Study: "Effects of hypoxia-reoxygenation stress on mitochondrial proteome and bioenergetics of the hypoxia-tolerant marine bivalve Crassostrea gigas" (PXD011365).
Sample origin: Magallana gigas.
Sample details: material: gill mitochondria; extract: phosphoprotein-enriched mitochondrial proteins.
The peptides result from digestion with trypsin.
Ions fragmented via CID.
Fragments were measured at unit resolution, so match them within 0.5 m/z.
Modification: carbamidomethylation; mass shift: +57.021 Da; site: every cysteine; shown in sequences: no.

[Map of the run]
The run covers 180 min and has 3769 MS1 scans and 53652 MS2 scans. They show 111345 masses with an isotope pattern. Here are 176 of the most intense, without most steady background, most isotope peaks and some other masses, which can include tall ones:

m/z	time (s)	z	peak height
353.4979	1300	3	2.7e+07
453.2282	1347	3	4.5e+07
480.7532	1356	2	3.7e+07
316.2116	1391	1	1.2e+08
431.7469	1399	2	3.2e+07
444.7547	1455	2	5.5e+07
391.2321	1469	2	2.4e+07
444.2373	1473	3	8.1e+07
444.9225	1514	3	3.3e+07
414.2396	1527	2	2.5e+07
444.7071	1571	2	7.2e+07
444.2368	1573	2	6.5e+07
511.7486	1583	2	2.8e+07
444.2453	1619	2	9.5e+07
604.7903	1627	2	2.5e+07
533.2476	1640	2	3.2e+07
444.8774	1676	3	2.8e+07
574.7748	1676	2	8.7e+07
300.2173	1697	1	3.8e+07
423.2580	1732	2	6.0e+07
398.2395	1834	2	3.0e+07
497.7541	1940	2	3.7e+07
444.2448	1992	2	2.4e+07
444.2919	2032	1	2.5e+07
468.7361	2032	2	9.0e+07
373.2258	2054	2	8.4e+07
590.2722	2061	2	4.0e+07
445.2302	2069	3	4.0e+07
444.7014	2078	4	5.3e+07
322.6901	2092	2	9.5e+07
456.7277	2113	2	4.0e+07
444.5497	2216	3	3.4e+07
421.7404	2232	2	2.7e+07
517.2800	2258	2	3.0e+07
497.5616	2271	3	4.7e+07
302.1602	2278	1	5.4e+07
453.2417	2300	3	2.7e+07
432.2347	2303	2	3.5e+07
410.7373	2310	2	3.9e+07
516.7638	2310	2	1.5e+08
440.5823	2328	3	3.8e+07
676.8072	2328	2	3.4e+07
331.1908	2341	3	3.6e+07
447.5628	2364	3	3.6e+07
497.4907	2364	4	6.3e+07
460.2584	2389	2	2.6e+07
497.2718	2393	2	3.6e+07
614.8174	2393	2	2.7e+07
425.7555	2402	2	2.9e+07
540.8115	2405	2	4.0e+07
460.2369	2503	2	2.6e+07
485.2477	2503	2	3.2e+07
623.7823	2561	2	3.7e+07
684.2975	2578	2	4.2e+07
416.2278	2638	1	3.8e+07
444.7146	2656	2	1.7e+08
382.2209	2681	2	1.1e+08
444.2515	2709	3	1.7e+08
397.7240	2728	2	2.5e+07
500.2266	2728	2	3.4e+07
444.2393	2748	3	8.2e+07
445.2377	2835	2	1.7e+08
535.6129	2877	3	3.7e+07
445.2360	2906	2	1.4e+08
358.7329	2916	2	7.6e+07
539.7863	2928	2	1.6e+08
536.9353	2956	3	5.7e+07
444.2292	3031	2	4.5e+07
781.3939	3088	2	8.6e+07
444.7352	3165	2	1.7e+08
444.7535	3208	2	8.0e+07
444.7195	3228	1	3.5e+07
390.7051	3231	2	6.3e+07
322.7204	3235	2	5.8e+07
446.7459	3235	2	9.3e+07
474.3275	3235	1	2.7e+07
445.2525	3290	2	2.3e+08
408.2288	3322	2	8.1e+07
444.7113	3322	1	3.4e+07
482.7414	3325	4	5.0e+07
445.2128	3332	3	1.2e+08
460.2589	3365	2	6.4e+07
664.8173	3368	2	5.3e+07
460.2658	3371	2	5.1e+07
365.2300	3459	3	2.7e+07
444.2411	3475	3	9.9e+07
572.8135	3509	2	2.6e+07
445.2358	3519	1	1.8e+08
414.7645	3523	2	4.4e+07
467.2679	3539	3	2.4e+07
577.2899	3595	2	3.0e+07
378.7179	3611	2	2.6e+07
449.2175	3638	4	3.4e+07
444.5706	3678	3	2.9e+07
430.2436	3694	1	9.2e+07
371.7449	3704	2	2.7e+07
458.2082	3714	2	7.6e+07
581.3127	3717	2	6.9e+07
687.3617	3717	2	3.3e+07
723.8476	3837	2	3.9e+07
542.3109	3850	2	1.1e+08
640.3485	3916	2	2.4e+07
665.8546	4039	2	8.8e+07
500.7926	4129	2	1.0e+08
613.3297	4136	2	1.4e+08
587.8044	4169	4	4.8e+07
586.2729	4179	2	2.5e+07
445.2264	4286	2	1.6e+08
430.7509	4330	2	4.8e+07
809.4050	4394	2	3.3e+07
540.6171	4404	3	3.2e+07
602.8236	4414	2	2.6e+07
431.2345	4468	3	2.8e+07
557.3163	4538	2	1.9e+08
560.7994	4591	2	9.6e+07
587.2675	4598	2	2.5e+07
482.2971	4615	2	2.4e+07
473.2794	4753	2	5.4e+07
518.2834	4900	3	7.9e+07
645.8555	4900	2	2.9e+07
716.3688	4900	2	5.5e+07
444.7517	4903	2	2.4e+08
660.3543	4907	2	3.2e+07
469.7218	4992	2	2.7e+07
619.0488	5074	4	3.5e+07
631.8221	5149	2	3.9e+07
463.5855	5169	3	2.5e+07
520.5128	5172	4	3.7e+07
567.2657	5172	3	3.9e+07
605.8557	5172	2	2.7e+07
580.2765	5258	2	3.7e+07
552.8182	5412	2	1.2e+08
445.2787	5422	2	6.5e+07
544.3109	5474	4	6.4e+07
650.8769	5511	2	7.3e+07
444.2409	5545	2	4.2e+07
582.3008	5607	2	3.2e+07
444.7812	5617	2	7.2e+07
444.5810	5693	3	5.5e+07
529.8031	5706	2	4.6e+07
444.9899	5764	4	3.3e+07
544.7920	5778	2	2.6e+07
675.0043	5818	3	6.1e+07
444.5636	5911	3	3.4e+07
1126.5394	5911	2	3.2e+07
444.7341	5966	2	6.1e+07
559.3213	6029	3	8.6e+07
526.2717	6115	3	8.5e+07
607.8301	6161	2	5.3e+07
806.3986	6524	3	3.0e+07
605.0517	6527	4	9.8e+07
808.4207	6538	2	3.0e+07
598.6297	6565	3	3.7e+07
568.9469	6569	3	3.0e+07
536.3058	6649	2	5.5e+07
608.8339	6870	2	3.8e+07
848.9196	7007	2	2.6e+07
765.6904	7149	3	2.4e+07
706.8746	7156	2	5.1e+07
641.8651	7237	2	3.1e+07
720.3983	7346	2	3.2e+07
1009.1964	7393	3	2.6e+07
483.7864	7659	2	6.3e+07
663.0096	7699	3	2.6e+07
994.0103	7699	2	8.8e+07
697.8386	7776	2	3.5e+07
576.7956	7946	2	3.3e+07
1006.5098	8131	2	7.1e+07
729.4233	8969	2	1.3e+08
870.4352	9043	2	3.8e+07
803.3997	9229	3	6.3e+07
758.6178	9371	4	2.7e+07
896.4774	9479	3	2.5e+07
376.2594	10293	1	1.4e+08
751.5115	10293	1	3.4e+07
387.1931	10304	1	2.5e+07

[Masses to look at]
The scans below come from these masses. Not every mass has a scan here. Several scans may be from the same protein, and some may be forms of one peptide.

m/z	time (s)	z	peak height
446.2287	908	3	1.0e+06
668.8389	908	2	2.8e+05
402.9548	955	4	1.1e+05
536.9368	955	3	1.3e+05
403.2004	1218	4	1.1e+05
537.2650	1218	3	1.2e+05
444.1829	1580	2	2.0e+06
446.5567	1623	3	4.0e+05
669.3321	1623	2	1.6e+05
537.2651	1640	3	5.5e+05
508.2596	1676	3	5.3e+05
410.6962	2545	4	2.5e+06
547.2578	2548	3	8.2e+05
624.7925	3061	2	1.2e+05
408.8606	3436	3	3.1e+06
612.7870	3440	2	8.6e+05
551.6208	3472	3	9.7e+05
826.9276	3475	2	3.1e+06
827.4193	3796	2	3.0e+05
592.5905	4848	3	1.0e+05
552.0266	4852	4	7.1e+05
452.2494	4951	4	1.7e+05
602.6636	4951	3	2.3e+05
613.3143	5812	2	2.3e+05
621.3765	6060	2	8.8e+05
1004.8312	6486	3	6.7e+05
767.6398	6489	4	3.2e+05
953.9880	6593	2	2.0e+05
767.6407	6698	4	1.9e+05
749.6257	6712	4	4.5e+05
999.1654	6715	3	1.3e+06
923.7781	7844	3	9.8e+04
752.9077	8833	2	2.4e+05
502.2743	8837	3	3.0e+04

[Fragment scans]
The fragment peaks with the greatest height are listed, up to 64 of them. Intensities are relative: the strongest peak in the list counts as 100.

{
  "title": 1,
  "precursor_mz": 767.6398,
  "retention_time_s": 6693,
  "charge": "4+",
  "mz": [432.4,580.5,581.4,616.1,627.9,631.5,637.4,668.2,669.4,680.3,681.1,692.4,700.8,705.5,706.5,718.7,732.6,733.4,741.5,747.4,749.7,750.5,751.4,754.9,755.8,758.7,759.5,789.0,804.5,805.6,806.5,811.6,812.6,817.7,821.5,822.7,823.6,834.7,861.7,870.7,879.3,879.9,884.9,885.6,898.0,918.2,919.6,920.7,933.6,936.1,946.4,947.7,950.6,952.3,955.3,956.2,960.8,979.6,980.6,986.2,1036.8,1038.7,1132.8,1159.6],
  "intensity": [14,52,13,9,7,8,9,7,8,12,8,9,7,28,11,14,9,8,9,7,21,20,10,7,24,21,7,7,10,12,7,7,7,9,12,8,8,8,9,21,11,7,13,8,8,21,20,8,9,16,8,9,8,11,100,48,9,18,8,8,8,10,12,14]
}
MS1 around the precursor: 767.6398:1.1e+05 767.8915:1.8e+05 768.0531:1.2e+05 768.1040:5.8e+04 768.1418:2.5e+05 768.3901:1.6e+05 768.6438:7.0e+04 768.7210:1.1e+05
Peptide candidates:
#1 N(+0.98)GKPHISVEANGEEKVFAPEEVSAMVLGK (prob. 0.45)
#2 NGKPHISVEAN(+0.98)GEEKVFAPEEVSAMVLGK (prob. 0.30)
These differ only in where the modification sits.
Source protein: Endoplasmic reticulum chaperone BIP (CGI_10015492, K1QIR8, Magallana gigas), if the peptide is right
Fragments explained for the first candidate: 955.3 is b18++, 580.5 is y11++, 705.5 is y7, 919.6 is b17++, 1159.6 is y11, 1132.8 is b21++, 706.5 is y7 isotope, 804.5 is y8, 933.6 is y9, 960.8 is y18++, 732.6 is b14++, 834.7 is b8

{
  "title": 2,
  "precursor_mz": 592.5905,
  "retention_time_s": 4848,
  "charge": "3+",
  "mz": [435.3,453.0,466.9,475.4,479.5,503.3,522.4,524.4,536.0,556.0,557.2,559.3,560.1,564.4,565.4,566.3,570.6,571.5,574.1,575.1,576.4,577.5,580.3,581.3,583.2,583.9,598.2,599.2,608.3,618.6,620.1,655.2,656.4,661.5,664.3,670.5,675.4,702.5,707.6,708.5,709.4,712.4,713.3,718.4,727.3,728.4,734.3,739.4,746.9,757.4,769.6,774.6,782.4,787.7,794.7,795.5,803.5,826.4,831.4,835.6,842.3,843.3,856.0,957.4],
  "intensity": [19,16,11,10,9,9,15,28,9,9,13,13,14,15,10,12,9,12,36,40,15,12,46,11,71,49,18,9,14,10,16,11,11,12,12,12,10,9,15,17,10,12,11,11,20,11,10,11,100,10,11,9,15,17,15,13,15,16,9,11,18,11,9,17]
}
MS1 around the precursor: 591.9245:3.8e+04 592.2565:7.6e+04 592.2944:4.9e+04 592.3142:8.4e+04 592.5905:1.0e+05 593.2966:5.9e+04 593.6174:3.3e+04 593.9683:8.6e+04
Peptide candidates:
#1 AFHNLEGYDEYMER via the M+2 peak (prob. 0.99)
Source protein: Leucine-rich repeat-containing protein 57 (CGI_10015597, K1Q8X9, Magallana gigas)
Peaks accounted for: 583.2 is b5, 524.4 is b9++, 727.3 is y5, 598.2 is y4, 842.3 is y6, 466.9 is b8++, 843.3 is y6 isotope, 728.4 is y5 isotope, 503.3 is y7++, 599.2 is y4 isotope

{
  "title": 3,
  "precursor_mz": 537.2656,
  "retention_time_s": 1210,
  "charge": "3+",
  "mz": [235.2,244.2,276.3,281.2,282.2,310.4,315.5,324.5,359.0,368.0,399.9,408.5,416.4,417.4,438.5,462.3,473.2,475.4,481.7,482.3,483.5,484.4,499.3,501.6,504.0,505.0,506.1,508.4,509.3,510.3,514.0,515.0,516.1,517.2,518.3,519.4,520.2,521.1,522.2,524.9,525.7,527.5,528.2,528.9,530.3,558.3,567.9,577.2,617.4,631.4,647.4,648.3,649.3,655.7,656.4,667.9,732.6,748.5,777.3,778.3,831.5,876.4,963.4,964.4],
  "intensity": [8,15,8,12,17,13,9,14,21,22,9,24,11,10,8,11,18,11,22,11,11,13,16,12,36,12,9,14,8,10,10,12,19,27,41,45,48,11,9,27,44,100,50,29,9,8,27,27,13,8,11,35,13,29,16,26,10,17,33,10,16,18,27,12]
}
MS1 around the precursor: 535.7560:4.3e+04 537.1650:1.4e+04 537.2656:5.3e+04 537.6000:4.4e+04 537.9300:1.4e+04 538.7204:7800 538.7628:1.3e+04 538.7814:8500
Peptide candidates:
#1 NGKPHISVEAN(+0.98)GEEK (prob. 0.98)
Source protein: Endoplasmic reticulum chaperone BIP (CGI_10015492, K1QIR8, Magallana gigas)
Peaks accounted for: 648.3 is y6, 777.3 is y7, 655.7 is y12++, 963.4 is y9, 577.2 is y5, 517.2 is b10++ or b5-NH3, 667.9 is b13++, 368.0 is b7++, 876.4 is y8, 748.5 is y14++, 282.2 is b3-H2O, 508.4 is b10-H2O++, 649.3 is y6 isotope, 964.4 is y9 isotope, 482.3 is y9++, 647.4 is b6, 462.3 is y4, 778.3 is y7 isotope, 732.6 is b14++, 438.5 is y8++

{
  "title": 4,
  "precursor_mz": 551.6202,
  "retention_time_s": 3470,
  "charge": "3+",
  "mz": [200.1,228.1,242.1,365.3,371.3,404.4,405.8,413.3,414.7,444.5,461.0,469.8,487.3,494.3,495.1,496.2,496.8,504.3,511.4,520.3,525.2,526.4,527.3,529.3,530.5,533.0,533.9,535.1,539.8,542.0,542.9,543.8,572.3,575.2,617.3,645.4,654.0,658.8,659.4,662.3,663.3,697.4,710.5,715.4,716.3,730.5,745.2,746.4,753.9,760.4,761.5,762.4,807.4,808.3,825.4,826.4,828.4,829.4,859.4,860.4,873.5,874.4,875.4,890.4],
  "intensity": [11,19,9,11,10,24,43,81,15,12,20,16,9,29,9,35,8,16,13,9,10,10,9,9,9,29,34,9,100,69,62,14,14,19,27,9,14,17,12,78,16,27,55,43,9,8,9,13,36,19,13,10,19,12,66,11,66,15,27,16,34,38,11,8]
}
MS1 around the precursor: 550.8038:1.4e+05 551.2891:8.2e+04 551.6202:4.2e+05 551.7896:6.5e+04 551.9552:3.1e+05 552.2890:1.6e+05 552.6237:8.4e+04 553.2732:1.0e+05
Peptide candidates:
#1 LPTQSSTLYSNNISK (prob. 0.99)
Source protein: NAD(P) transhydrogenase, mitochondrial (CGI_10012611, K1QU53, Magallana gigas)
Peaks accounted for: 539.8 is b10++, 413.3 is y7++, 662.3 is y6, 825.4 is y7, 828.4 is b8, 710.5 is b13++, 715.4 is b7, 405.8 is b8-H2O++, 753.9 is b14++, 496.2 is b9++, 697.4 is b7-H2O, 575.2 is y5, 469.8 is y8++, 663.3 is y6 isotope, 414.7 is b8++, 829.4 is b8 isotope, 654.0 is b12++, 826.4 is y7 isotope, 520.3 is y9++, 716.3 is b7 isotope

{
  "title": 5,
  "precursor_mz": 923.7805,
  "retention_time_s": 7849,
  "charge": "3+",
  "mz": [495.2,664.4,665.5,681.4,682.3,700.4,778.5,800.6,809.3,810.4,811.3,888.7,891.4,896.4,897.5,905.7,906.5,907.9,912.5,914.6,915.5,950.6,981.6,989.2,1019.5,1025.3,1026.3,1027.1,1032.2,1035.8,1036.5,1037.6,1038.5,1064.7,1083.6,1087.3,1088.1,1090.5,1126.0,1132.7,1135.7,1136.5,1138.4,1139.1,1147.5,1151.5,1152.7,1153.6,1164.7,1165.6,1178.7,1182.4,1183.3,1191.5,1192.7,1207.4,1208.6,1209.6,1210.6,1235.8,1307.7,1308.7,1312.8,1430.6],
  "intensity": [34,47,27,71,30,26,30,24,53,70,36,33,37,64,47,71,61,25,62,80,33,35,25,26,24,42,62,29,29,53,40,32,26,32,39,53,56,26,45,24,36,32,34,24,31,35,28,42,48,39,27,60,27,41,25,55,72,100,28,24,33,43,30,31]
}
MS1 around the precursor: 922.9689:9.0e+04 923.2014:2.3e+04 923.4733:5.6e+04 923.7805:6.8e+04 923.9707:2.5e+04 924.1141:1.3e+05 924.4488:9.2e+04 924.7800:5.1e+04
Peptide candidates:
#1 EQIESLGGQFLEVSVQESGAGEGGYAK (prob. 0.90)
Source protein: NAD(P) transhydrogenase, mitochondrial (CGI_10012611, K1QU53, Magallana gigas)
Peaks accounted for: 914.6 is y18++, 681.4 is y7, 896.4 is y10, 1035.8 is y21++, 809.3 is y9, 897.5 is y10 isotope, 1153.6 is y12, 1135.7 is y23++, 495.2 is y5, 1138.4 is b22++, 1064.7 is b21-H2O++, 682.3 is y7 isotope, 700.4 is b6

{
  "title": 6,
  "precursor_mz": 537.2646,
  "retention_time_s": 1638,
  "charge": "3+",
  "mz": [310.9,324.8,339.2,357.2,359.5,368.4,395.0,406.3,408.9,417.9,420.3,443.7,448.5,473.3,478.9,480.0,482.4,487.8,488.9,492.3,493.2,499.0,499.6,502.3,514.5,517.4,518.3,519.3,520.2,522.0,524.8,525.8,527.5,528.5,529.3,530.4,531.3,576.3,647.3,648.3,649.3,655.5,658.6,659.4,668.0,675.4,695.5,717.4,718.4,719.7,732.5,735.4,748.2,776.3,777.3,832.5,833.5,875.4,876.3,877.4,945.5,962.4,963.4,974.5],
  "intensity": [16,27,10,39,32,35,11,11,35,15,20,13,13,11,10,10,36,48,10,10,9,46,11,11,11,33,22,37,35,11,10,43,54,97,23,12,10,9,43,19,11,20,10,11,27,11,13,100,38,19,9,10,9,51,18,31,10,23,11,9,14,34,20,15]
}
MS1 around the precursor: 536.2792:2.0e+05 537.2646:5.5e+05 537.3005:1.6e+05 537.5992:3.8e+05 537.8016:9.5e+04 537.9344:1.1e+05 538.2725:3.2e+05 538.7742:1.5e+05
Same precursor as scan 3, but 7 min later. A modification may sit on another residue here, which would move the fragments between the two sites. Recurring here: scan 3's b7++, b13++, b14++, y12++ and y14++.
Peptide candidates:
#1 N(+0.98)GKPHISVEANGEEK (prob. 0.80)
Source protein: Endoplasmic reticulum chaperone BIP (CGI_10015492, K1QIR8, Magallana gigas), if the peptide is right
Peaks accounted for: 776.3 is y7, 499.0 is y14+++, 647.3 is y6, 368.4 is b7++, 962.4 is y9, 668.0 is b13++, 875.4 is y8, 655.5 is y12++, 777.3 is y7 isotope, 417.9 is b8++, 876.3 is y8 isotope, 735.4 is b7, 748.2 is y14++, 732.5 is b14++, 576.3 is y5

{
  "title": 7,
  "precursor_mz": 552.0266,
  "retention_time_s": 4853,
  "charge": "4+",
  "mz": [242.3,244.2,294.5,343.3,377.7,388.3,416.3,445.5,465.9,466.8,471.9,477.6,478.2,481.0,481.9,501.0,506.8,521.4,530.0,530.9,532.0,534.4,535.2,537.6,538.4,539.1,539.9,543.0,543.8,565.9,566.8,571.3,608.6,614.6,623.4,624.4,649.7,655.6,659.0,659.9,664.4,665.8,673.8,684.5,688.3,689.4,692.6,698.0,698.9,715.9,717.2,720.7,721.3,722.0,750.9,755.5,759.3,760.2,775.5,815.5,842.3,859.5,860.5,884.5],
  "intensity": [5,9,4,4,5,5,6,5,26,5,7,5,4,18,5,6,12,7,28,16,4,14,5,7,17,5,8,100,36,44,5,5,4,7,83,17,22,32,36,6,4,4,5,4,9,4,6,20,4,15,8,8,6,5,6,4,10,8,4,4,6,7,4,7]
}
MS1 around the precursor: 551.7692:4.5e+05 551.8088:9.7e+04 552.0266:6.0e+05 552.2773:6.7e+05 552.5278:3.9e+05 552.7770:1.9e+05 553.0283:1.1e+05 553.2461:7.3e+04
Peptide candidates:
#1 IKWMESNADAEVEDLKAQK (prob. 0.99)
Source protein: Endoplasmic reticulum chaperone BIP (CGI_10015492, K1QIR8, Magallana gigas)
Peaks accounted for: 623.4 is y11++, 565.9 is y10++, 659.0 is y12++, 655.6 is y17+++, 465.9 is y8++, 481.0 is b8++, 538.4 is b9++, 715.9 is y13++, 506.8 is y14+++, 759.3 is y14++, 688.3 is b5, 242.3 is b2, 689.4 is b5 isotope, 775.5 is b6

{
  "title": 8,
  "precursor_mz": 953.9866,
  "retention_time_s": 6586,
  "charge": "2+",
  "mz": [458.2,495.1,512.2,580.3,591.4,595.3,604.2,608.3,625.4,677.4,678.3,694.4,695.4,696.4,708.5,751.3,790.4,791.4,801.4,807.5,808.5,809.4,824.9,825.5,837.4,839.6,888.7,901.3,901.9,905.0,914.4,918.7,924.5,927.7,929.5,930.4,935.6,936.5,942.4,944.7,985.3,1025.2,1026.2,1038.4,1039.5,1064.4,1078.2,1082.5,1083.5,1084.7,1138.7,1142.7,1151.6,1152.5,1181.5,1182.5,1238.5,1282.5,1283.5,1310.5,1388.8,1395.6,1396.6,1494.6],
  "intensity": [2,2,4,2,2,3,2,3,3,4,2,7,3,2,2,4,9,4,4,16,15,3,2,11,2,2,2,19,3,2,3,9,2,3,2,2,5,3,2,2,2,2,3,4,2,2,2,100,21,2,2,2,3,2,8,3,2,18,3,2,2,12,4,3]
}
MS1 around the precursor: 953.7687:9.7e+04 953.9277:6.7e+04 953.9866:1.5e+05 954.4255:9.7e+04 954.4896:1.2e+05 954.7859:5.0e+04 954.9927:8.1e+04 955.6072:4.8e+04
Peptide candidates:
#1 INNAVITVPAYFN(+0.98)DAQR (prob. 0.55)
#2 INNAVITVPAYFNDAQ(+0.98)R (prob. 0.40)
These differ only in where the modification sits.
Source protein: Endoplasmic reticulum chaperone BIP (CGI_10015492, K1QIR8, Magallana gigas)
Fragments explained for the first candidate: 1082.5 is y9, 1083.5 is y9 isotope, 1282.5 is y11, 807.5 is b8-H2O, 1395.6 is y12, 825.5 is b8, 1181.5 is y10, 512.2 is b5, 1396.6 is y12 isotope, 751.3 is y6, 1182.5 is y10 isotope, 914.4 is y7, 1283.5 is y11 isotope, 608.3 is b6-NH3, 625.4 is b6, 1064.4 is y9-H2O, 604.2 is y5, 1138.7 is b11-H2O

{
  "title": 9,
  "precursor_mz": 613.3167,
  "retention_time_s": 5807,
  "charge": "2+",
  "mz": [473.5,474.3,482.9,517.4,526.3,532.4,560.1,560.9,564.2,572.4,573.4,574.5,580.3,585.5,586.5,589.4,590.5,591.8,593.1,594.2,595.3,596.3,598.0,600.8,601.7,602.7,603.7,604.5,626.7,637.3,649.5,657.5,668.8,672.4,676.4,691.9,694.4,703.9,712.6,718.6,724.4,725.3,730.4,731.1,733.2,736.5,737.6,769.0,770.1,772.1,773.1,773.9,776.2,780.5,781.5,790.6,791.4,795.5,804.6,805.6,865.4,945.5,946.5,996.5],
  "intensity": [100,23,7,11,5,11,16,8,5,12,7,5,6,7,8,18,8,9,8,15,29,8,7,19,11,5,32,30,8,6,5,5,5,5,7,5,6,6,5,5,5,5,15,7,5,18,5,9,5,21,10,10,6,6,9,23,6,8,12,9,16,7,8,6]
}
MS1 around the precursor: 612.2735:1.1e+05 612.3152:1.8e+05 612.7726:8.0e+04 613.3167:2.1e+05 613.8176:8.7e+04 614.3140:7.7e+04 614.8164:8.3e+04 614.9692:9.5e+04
Peptide candidates:
#1 SSSVEFGPFIR (prob. 0.99)
Source protein: Choline/ethanolamine kinase (A0A8W8N1V2, Magallana gigas)
Peaks accounted for: 589.4 is y5, 736.5 is y6, 865.4 is y7, 572.4 is y5-NH3, 532.4 is y4, 590.5 is y5 isotope, 946.5 is y8-H2O, 676.4 is b7-H2O, 791.4 is b8, 637.3 is b6, 694.4 is b7, 737.6 is y6 isotope

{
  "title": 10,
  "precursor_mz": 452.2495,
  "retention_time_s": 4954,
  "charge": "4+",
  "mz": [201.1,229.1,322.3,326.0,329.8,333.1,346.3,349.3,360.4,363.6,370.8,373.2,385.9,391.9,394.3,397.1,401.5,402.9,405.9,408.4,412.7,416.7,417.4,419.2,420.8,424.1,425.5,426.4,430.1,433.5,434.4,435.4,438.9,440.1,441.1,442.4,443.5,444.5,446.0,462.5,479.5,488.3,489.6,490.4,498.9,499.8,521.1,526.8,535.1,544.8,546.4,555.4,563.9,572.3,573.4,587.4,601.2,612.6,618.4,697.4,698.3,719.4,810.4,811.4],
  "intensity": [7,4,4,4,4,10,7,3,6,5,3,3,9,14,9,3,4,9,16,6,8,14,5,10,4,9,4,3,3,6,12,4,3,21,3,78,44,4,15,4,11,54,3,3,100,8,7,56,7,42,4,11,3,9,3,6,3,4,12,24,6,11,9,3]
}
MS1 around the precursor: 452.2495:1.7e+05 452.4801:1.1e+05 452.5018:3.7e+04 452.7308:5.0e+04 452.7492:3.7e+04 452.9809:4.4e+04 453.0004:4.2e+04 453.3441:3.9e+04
Peptide candidates:
#1 DLKPENILLDNTGHVK (prob. 0.95)
Source protein: Ribosomal protein S6 kinase (A0A8W8K5X8, Magallana gigas)
Peaks accounted for: 498.9 is y9++, 442.4 is y8++, 526.8 is y14+++, 697.4 is b6, 440.1 is y4, 405.9 is b7++, 555.4 is y10++, 333.1 is y9+++, 810.4 is b7, 385.9 is y7++, 201.1 is a2, 698.3 is b6 isotope, 811.4 is b7 isotope, 441.1 is y4 isotope

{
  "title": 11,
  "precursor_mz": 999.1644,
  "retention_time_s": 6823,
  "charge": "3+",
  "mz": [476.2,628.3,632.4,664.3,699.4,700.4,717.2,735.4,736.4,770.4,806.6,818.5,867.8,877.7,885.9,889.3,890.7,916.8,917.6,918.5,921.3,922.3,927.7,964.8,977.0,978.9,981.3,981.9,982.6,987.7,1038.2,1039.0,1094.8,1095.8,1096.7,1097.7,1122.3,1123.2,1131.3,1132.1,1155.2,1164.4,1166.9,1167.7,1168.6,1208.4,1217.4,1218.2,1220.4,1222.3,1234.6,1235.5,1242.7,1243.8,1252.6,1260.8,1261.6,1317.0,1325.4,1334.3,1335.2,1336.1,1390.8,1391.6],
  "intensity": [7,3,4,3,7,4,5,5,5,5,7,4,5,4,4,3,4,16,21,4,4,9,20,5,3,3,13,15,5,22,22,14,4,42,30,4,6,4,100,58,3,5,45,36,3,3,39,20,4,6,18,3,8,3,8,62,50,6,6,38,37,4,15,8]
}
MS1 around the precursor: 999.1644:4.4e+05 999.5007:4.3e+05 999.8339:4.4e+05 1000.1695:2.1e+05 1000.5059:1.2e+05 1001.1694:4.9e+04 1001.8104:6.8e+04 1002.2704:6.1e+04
Peptide candidates:
#1 SQIFSTAADNQPTVTIQVFEGERPMTK (prob. 0.99)
Source protein: Endoplasmic reticulum chaperone BIP (CGI_10015492, K1QIR8, Magallana gigas)
Peaks accounted for: 1131.3 is y20++, 1260.8 is y23++ or b23++, 1166.9 is y21++, 1095.8 is y19++, 1217.4 is y22++, 1334.3 is y24++, 1038.2 is y18++, 927.7 is y25+++, 916.8 is y16++, 1390.8 is y25++, 981.3 is y17++, 806.6 is b8, 735.4 is b7, 818.5 is y7, 632.4 is y5, 664.3 is b6

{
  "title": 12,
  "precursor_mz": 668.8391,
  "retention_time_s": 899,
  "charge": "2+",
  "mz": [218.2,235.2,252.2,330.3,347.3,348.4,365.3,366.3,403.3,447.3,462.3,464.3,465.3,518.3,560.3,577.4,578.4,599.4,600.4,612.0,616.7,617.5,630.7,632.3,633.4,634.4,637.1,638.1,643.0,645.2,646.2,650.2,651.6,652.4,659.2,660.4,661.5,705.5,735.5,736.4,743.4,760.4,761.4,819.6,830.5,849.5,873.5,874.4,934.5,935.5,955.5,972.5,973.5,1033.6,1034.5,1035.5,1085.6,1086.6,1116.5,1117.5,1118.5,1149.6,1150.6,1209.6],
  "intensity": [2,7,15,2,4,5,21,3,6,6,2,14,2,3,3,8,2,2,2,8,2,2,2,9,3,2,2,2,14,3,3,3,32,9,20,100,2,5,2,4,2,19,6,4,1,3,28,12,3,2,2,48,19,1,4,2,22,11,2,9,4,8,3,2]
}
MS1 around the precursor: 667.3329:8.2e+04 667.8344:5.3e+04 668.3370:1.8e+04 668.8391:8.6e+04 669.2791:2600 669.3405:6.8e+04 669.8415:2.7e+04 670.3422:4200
Peptide candidates:
#1 NHIVIQNDNNR (prob. 0.99)
Source protein: Endoplasmic reticulum chaperone BIP (CGI_10015492, K1QIR8, Magallana gigas)
Peaks accounted for: 972.5 is y8, 873.5 is y7, 1085.6 is y9, 365.3 is b3, 973.5 is y8 isotope, 760.4 is y6, 252.2 is b2, 464.3 is b4, 874.4 is y7 isotope, 1086.6 is y9 isotope, 632.3 is y5, 577.4 is b5, 612.0 is y10++, 235.2 is b2-NH3, 761.4 is y6 isotope, 447.3 is b4-NH3, 403.3 is y3, 348.4 is b3-NH3, 705.5 is b6, 819.6 is b7, 347.3 is b3-H2O, 366.3 is b3 isotope, 560.3 is b5-NH3, 633.4 is y5 isotope, 934.5 is b8, 518.3 is y4, 578.4 is b5 isotope, 465.3 is b4 isotope, 935.5 is b8 isotope

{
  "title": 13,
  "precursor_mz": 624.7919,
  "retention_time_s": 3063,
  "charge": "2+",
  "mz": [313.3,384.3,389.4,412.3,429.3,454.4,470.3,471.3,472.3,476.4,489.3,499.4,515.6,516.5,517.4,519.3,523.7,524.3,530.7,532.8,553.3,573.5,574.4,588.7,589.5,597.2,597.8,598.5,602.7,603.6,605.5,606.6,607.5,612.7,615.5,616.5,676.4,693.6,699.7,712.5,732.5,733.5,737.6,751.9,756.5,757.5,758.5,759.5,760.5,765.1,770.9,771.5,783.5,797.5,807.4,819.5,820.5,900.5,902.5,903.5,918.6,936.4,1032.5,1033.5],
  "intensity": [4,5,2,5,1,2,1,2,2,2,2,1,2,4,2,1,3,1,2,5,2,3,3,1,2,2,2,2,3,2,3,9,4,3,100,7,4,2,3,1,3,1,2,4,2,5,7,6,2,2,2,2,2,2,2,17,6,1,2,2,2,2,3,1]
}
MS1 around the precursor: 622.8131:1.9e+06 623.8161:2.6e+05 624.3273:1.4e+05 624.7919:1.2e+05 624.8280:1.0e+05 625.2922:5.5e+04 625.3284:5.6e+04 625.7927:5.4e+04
Peptide candidates:
#1 ALQEMAEEEAK (prob. 0.99)
Source protein: glutamate synthase (NADH) (CGI_10021435, K1QJR6, Magallana gigas)
Peaks accounted for: 615.5 is precursor-H2O++, 313.3 is b3, 676.4 is y6, 605.5 is y5, 573.5 is b5, 756.5 is b7-NH3

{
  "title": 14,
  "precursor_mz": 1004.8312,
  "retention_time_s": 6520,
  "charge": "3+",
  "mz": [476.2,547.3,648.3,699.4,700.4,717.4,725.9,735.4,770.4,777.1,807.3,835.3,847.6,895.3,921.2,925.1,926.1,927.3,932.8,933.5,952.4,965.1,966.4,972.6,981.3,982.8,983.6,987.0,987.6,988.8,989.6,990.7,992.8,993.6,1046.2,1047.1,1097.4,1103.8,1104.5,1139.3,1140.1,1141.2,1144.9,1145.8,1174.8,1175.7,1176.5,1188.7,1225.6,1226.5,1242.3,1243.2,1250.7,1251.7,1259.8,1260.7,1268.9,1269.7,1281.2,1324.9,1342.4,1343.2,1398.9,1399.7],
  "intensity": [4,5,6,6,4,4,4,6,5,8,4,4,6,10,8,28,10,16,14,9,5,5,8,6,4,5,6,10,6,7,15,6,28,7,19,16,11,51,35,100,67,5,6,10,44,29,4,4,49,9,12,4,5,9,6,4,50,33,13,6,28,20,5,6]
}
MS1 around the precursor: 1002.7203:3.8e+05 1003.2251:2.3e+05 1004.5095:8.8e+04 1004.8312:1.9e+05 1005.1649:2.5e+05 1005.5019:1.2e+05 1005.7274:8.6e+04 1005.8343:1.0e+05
Peptide candidates:
#1 SQIFSTAADNQPTVTIQVFEGERPM(+15.99)TK via the M+1 peak (prob. 0.90)
Source protein: Endoplasmic reticulum chaperone BIP (CGI_10015492, K1QIR8, Magallana gigas)
Peaks accounted for: 1139.3 is y20++, 1103.8 is y19++, 1268.9 is y23++, 1225.6 is y22++, 1174.8 is y21++, 925.1 is y16++, 1342.4 is y24++, 1046.2 is y18++, 932.8 is y25+++, 895.3 is y24+++, 1251.7 is b23-H2O++, 921.2 is b9, 648.3 is y5, 735.4 is b7, 1398.9 is y25++, 476.2 is b4, 717.4 is b7-H2O, 725.9 is y12++

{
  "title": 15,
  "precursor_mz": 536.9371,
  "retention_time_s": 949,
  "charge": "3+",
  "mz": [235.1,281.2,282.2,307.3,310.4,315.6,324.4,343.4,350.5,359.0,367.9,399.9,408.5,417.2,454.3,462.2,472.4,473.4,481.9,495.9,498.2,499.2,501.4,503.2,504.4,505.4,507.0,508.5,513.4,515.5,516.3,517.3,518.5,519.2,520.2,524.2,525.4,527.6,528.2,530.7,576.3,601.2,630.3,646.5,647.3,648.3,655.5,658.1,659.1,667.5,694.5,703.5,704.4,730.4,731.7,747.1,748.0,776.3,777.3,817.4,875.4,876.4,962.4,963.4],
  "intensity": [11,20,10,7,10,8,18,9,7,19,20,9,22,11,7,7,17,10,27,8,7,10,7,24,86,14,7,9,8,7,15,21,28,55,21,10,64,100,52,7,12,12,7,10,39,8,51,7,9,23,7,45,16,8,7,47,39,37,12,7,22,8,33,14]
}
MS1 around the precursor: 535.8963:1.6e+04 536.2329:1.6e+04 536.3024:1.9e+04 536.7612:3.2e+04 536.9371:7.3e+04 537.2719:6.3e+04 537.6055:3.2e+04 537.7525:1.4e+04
Compared with scan 3, this peptide measures about 0.99 Da lighter. Shared peaks include that scan's b7++, b13++, y4 and y12++.
Peptide candidates:
#1 NGKPHISVEANGEEK (prob. 0.99)
Source protein: Endoplasmic reticulum chaperone BIP (CGI_10015492, K1QIR8, Magallana gigas)
Peaks accounted for: 655.5 is y12++, 647.3 is y6 or b6, 776.3 is y7, 962.4 is y9, 481.9 is y9++ or b9++, 667.5 is b13++, 875.4 is y8, 517.3 is b10++ or b5-NH3, 367.9 is b7++, 324.4 is b6++ or y6++, 516.3 is b5-H2O, 963.4 is y9 isotope, 576.3 is y5, 777.3 is y7 isotope, 417.2 is b8++, 499.2 is y14+++, 876.4 is y8 isotope, 462.2 is y4

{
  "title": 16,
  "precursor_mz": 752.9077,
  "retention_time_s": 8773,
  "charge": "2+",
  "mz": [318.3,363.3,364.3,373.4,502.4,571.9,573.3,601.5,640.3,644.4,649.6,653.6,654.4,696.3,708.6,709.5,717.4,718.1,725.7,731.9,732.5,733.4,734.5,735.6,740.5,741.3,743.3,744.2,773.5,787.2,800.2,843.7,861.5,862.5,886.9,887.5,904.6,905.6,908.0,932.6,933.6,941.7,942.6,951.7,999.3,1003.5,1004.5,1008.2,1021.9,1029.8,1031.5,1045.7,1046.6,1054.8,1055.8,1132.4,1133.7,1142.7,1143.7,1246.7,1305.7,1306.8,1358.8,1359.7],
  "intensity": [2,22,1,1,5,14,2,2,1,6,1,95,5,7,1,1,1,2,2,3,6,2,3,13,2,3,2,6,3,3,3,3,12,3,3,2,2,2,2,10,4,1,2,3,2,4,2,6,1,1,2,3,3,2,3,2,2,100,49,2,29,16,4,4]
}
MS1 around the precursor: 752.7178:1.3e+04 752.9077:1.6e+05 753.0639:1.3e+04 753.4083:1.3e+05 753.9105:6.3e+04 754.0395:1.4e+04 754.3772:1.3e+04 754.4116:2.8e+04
Peptide candidates:
#1 AQYPIAEMVELLK (prob. 0.99)
Source protein: NAD(P) transhydrogenase, mitochondrial (CGI_10012611, K1QU53, Magallana gigas)
Peaks accounted for: 1142.7 is y10, 653.6 is y11++, 1143.7 is y10 isotope, 1305.7 is y11, 363.3 is b3, 1306.8 is y11 isotope, 571.9 is y10++, 861.5 is y7, 932.6 is y8, 644.4 is b6, 732.5 is y6, 502.4 is y4, 1003.5 is b9, 933.6 is y8 isotope, 1359.7 is b12 isotope, 1358.8 is b12, 1045.7 is y9, 843.7 is y7-H2O, 862.5 is y7 isotope, 773.5 is b7, 1046.6 is y9 isotope, 573.3 is b5, 887.5 is b8-NH3, 601.5 is y5, 904.6 is b8, 1004.5 is b9 isotope, 733.4 is y6 isotope, 364.3 is b3 isotope, 373.4 is y3

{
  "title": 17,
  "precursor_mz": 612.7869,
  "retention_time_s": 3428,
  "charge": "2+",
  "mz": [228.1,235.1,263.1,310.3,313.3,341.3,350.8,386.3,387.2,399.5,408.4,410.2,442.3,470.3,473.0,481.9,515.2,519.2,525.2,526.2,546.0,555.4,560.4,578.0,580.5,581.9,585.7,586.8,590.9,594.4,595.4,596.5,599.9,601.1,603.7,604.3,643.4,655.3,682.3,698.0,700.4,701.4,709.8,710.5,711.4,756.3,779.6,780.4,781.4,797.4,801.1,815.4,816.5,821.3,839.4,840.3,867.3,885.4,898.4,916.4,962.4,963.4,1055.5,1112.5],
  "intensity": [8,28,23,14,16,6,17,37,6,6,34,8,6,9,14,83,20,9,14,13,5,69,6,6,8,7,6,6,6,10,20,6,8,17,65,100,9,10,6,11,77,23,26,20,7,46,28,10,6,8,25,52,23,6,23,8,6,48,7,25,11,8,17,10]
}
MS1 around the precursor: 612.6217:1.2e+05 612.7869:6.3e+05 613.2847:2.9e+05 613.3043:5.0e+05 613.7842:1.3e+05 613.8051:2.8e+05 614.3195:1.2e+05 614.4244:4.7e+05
Peptide candidates:
#1 DFFN(+0.98)GKEPNR (prob. 0.99)
Source protein: Endoplasmic reticulum chaperone BIP (CGI_10015492, K1QIR8, Magallana gigas)
Peaks accounted for: 481.9 is y8++, 700.4 is y6, 555.4 is y9++, 603.7 is precursor-H2O++, 815.4 is y7, 386.3 is y3, 408.4 is y7++, 235.1 is a2, 263.1 is b2, 816.5 is y7 isotope, 839.4 is b7, 701.4 is y6 isotope, 710.5 is b6, 515.2 is y4, 350.8 is y6++, 313.3 is y5-H2O++, 525.2 is b4, 473.0 is y8-H2O++, 962.4 is y8, 643.4 is y5, 410.2 is b3, 963.4 is y8 isotope, 797.4 is y7-H2O, 840.3 is b7 isotope, 711.4 is b6 isotope, 387.2 is y3 isotope, 821.3 is b7-H2O

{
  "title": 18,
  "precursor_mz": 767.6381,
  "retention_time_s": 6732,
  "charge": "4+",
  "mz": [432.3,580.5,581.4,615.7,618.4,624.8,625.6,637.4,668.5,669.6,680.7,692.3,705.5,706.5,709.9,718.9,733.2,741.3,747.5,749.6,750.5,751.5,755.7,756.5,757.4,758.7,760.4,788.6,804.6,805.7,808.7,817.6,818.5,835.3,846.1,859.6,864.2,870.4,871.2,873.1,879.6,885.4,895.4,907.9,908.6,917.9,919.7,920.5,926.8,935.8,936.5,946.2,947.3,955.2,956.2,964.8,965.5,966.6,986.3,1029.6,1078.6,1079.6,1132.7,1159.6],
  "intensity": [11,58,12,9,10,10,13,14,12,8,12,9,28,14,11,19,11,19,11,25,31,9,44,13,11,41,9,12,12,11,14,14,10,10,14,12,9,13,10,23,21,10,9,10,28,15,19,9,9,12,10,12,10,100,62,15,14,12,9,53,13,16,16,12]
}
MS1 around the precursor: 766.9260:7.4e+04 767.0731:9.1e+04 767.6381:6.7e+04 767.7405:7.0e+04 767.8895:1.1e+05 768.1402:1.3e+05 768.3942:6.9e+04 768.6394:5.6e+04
Peptide candidates:
#1 N(+0.98)GKPHISVEANGEEKVFAPEEVSAMVLGK (prob. 0.40)
#2 NGKPHISVEAN(+0.98)GEEKVFAPEEVSAMVLGK (prob. 0.35)
These differ only in where the modification sits.
Source protein: Endoplasmic reticulum chaperone BIP (CGI_10015492, K1QIR8, Magallana gigas), if the peptide is right
Fragments explained for the first candidate: 955.2 is b18++, 580.5 is y11++, 755.7 is b21+++, 705.5 is y7, 919.7 is b17++, 1132.7 is b21++, 706.5 is y7 isotope, 846.1 is b16++, 1159.6 is y11, 804.6 is y8, 618.4 is y6

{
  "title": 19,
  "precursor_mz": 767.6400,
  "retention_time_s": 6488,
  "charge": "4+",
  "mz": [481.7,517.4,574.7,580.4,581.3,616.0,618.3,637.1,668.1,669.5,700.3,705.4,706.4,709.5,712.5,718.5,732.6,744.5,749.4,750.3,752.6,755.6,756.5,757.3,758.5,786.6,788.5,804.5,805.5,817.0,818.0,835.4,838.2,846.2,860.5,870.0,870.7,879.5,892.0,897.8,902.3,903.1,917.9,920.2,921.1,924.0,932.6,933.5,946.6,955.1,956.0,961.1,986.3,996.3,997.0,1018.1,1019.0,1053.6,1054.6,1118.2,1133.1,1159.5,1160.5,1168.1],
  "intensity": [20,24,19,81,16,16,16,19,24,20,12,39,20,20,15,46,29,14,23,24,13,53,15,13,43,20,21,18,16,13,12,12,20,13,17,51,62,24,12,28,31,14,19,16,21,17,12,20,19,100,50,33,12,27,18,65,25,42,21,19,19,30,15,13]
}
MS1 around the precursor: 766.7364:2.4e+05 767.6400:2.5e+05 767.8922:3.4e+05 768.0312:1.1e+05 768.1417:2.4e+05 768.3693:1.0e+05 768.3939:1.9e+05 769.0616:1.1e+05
Peptide candidates:
#1 NGKPHISVEAN(+0.98)GEEKVFAPEEVSAMVLGK (prob. 0.85)
Source protein: Endoplasmic reticulum chaperone BIP (CGI_10015492, K1QIR8, Magallana gigas)
Peaks accounted for: 955.1 is b18++, 580.4 is y11++, 1018.1 is y19++, 755.6 is b21+++, 1053.6 is y20++, 705.4 is y7, 1159.5 is y11, 732.6 is b14++, 517.4 is b10++ or b5-NH3, 668.1 is b13++, 933.5 is y9, 706.4 is y7 isotope, 1118.2 is y21++, 804.5 is y8, 618.3 is y6, 1160.5 is y11 isotope, 846.2 is b16++

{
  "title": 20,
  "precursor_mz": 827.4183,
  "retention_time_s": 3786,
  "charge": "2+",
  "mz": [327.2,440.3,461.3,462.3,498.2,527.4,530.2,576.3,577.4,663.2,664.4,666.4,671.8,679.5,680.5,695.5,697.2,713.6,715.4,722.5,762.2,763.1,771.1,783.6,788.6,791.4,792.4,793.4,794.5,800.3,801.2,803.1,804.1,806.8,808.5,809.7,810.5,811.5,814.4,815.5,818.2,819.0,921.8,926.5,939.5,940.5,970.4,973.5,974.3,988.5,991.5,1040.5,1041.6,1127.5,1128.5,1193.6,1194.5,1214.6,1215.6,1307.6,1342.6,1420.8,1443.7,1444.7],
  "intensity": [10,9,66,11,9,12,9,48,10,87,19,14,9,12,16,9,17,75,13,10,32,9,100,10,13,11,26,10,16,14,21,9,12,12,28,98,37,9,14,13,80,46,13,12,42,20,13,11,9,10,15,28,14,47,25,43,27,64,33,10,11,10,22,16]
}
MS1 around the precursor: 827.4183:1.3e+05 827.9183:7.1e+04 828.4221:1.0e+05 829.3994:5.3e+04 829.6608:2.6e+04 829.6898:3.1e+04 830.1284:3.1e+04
Peptide candidates:
#1 LPTQSSTLYSN(+0.98)NISK (prob. 0.80)
#2 LPTQSSTLYSNN(+0.98)ISK (prob. 0.15)
These differ only in where the modification sits.
Source protein: NAD(P) transhydrogenase, mitochondrial (CGI_10012611, K1QU53, Magallana gigas)
Fragments explained for the first candidate: 771.1 is y14++, 663.2 is y6, 818.2 is precursor-H2O++, 461.3 is y4, 1214.6 is y11, 576.3 is y5, 1127.5 is y10, 1193.6 is b11, 939.5 is y8, 1215.6 is y11 isotope, 1040.5 is y9, 1194.5 is b11 isotope, 1128.5 is y10 isotope, 1443.7 is y13, 940.5 is y8 isotope, 664.4 is y6 isotope, 1444.7 is y13 isotope, 991.5 is b9, 1041.6 is y9 isotope, 715.4 is b7, 527.4 is b5, 1342.6 is y12, 973.5 is b9-H2O, 462.3 is y4 isotope, 1420.8 is b13, 577.4 is y5 isotope, 1307.6 is b12, 722.5 is y13++, 440.3 is b4, 671.8 is y12++

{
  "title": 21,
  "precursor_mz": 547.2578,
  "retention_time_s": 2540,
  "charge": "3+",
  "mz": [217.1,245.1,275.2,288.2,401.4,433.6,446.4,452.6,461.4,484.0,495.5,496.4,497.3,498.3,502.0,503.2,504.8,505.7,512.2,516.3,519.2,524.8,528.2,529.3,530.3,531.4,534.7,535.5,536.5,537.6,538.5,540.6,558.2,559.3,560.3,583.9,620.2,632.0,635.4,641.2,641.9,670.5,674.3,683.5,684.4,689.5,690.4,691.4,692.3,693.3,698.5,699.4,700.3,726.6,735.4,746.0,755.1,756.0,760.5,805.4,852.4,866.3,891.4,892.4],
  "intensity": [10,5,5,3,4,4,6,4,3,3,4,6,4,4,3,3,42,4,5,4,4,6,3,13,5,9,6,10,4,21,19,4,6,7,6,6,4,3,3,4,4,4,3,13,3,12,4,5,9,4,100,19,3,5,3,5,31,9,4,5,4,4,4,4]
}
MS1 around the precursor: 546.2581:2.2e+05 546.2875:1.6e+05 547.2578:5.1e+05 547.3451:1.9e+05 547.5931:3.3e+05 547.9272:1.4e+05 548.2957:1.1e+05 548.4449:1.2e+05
Peptide candidates:
#1 MINDAEKFADDDKK (prob. 0.99)
Source protein: Endoplasmic reticulum chaperone BIP (CGI_10015492, K1QIR8, Magallana gigas)
Peaks accounted for: 698.5 is y12++, 755.1 is y13++, 683.5 is b12++, 689.5 is y12-H2O++, 217.1 is a2, 275.2 is y2, 245.1 is b2, 691.4 is y6, 620.2 is y5

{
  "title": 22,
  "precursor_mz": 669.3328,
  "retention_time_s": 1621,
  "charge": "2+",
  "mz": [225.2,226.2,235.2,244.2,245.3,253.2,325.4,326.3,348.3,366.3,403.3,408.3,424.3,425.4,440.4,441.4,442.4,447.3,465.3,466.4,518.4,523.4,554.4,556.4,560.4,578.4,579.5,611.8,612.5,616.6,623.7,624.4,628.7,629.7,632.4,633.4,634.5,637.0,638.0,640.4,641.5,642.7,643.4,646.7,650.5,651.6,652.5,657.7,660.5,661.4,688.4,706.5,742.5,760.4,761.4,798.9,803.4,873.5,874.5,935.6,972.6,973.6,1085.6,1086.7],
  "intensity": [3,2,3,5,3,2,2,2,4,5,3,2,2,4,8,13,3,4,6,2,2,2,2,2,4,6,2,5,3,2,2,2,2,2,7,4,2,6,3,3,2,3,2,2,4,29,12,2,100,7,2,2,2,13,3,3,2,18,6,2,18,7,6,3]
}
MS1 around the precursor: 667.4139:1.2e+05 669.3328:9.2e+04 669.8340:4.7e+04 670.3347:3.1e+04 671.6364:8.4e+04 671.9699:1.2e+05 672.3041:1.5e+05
Against scan 12, the neutral mass is about 0.99 Da heavier. Recurring here: scan 12's y3, y5, y6, y7, y8 and y9.
Peptide candidates:
#1 N(+0.98)HIVIQNDNNR (prob. 0.99)
Source protein: Endoplasmic reticulum chaperone BIP (CGI_10015492, K1QIR8, Magallana gigas)
Peaks accounted for: 660.5 is precursor-H2O++, 873.5 is y7, 972.6 is y8, 760.4 is y6, 632.4 is y5, 973.6 is y8 isotope, 874.5 is y7 isotope, 578.4 is b5, 1085.6 is y9, 465.3 is b4, 366.3 is b3, 348.3 is b3-H2O, 447.3 is b4-H2O, 560.4 is b5-H2O, 633.4 is y5 isotope, 761.4 is y6 isotope, 1086.7 is y9 isotope, 403.3 is y3, 225.2 is a2, 235.2 is b2-H2O, 253.2 is b2, 706.5 is b6, 803.4 is b7-NH3, 466.4 is b4 isotope, 935.6 is b8, 579.5 is b5 isotope

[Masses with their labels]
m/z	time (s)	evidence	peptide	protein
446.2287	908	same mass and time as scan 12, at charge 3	NHIVIQNDNNR	Endoplasmic reticulum chaperone BIP (K1QIR8)
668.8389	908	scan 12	NHIVIQNDNNR	Endoplasmic reticulum chaperone BIP (K1QIR8)
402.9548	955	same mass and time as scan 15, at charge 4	NGKPHISVEANGEEK	Endoplasmic reticulum chaperone BIP (K1QIR8)
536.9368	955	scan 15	NGKPHISVEANGEEK	Endoplasmic reticulum chaperone BIP (K1QIR8)
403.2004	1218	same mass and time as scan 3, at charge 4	NGKPHISVEAN(+0.98)GEEK	Endoplasmic reticulum chaperone BIP (K1QIR8)
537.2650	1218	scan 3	NGKPHISVEAN(+0.98)GEEK	Endoplasmic reticulum chaperone BIP (K1QIR8)
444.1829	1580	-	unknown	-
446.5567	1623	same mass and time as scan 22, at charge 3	N(+0.98)HIVIQNDNNR	Endoplasmic reticulum chaperone BIP (K1QIR8)
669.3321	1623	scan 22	N(+0.98)HIVIQNDNNR	Endoplasmic reticulum chaperone BIP (K1QIR8)
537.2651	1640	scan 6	N(+0.98)GKPHISVEANGEEK (uncertain)	Endoplasmic reticulum chaperone BIP (K1QIR8), if the peptide is right
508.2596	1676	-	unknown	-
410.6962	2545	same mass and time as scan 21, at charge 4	MINDAEKFADDDKK	Endoplasmic reticulum chaperone BIP (K1QIR8)
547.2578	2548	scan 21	MINDAEKFADDDKK	Endoplasmic reticulum chaperone BIP (K1QIR8)
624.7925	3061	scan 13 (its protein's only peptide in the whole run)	ALQEMAEEEAK	glutamate synthase (NADH) (K1QJR6) (rests on one peptide)
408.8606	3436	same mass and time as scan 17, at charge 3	DFFN(+0.98)GKEPNR	Endoplasmic reticulum chaperone BIP (K1QIR8)
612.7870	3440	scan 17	DFFN(+0.98)GKEPNR	Endoplasmic reticulum chaperone BIP (K1QIR8)
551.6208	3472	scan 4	LPTQSSTLYSNNISK	NAD(P) transhydrogenase, mitochondrial (K1QU53)
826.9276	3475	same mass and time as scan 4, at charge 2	LPTQSSTLYSNNISK	NAD(P) transhydrogenase, mitochondrial (K1QU53)
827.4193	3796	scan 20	LPTQSSTLYSN(+0.98)NISK (site uncertain)	NAD(P) transhydrogenase, mitochondrial (K1QU53)
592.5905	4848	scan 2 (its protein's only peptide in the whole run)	AFHNLEGYDEYMER via the M+2 peak	Leucine-rich repeat-containing protein 57 (K1Q8X9) (rests on one peptide)
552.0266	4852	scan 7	IKWMESNADAEVEDLKAQK	Endoplasmic reticulum chaperone BIP (K1QIR8)
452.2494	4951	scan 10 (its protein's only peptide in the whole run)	DLKPENILLDNTGHVK	Ribosomal protein S6 kinase (A0A8W8K5X8) (rests on one peptide)
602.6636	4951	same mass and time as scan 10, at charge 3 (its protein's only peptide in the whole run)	DLKPENILLDNTGHVK	Ribosomal protein S6 kinase (A0A8W8K5X8) (rests on one peptide)
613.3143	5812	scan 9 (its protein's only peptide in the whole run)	SSSVEFGPFIR	Choline/ethanolamine kinase (A0A8W8N1V2) (rests on one peptide)
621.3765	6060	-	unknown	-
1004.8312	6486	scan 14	SQIFSTAADNQPTVTIQVFEGERPM(+15.99)TK via the M+1 peak	Endoplasmic reticulum chaperone BIP (K1QIR8)
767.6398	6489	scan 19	NGKPHISVEAN(+0.98)GEEKVFAPEEVSAMVLGK	Endoplasmic reticulum chaperone BIP (K1QIR8)
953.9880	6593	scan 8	INNAVITVPAYFN(+0.98)DAQR (site uncertain)	Endoplasmic reticulum chaperone BIP (K1QIR8)
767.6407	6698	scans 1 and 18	N(+0.98)GKPHISVEANGEEKVFAPEEVSAMVLGK (only a guess)	Endoplasmic reticulum chaperone BIP (K1QIR8), if the peptide is right
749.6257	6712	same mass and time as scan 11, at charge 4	SQIFSTAADNQPTVTIQVFEGERPMTK	Endoplasmic reticulum chaperone BIP (K1QIR8)
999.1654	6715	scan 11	SQIFSTAADNQPTVTIQVFEGERPMTK	Endoplasmic reticulum chaperone BIP (K1QIR8)
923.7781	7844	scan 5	EQIESLGGQFLEVSVQESGAGEGGYAK	NAD(P) transhydrogenase, mitochondrial (K1QU53)
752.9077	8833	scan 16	AQYPIAEMVELLK	NAD(P) transhydrogenase, mitochondrial (K1QU53)
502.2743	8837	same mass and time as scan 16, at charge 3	AQYPIAEMVELLK	NAD(P) transhydrogenase, mitochondrial (K1QU53)

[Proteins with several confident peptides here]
- Scans 3, 7, 8, 11, 12, 14, 15, 17, 19, 21 and 22: 8 peptides of Endoplasmic reticulum chaperone BIP (CGI_10015492, K1QIR8, Magallana gigas). These scans cover residues 129-157, 170-186, 382-391, 453-479, 527-537, 546-559 and 607-625 of its 661 residues. Scans 1, 6 and 18 may belong here too.
- Scans 4, 5, 16 and 20: 3 peptides of NAD(P) transhydrogenase, mitochondrial (CGI_10012611, K1QU53, Magallana gigas). These scans cover residues 454-480, 573-587 and 1122-1134 of its 1269 residues.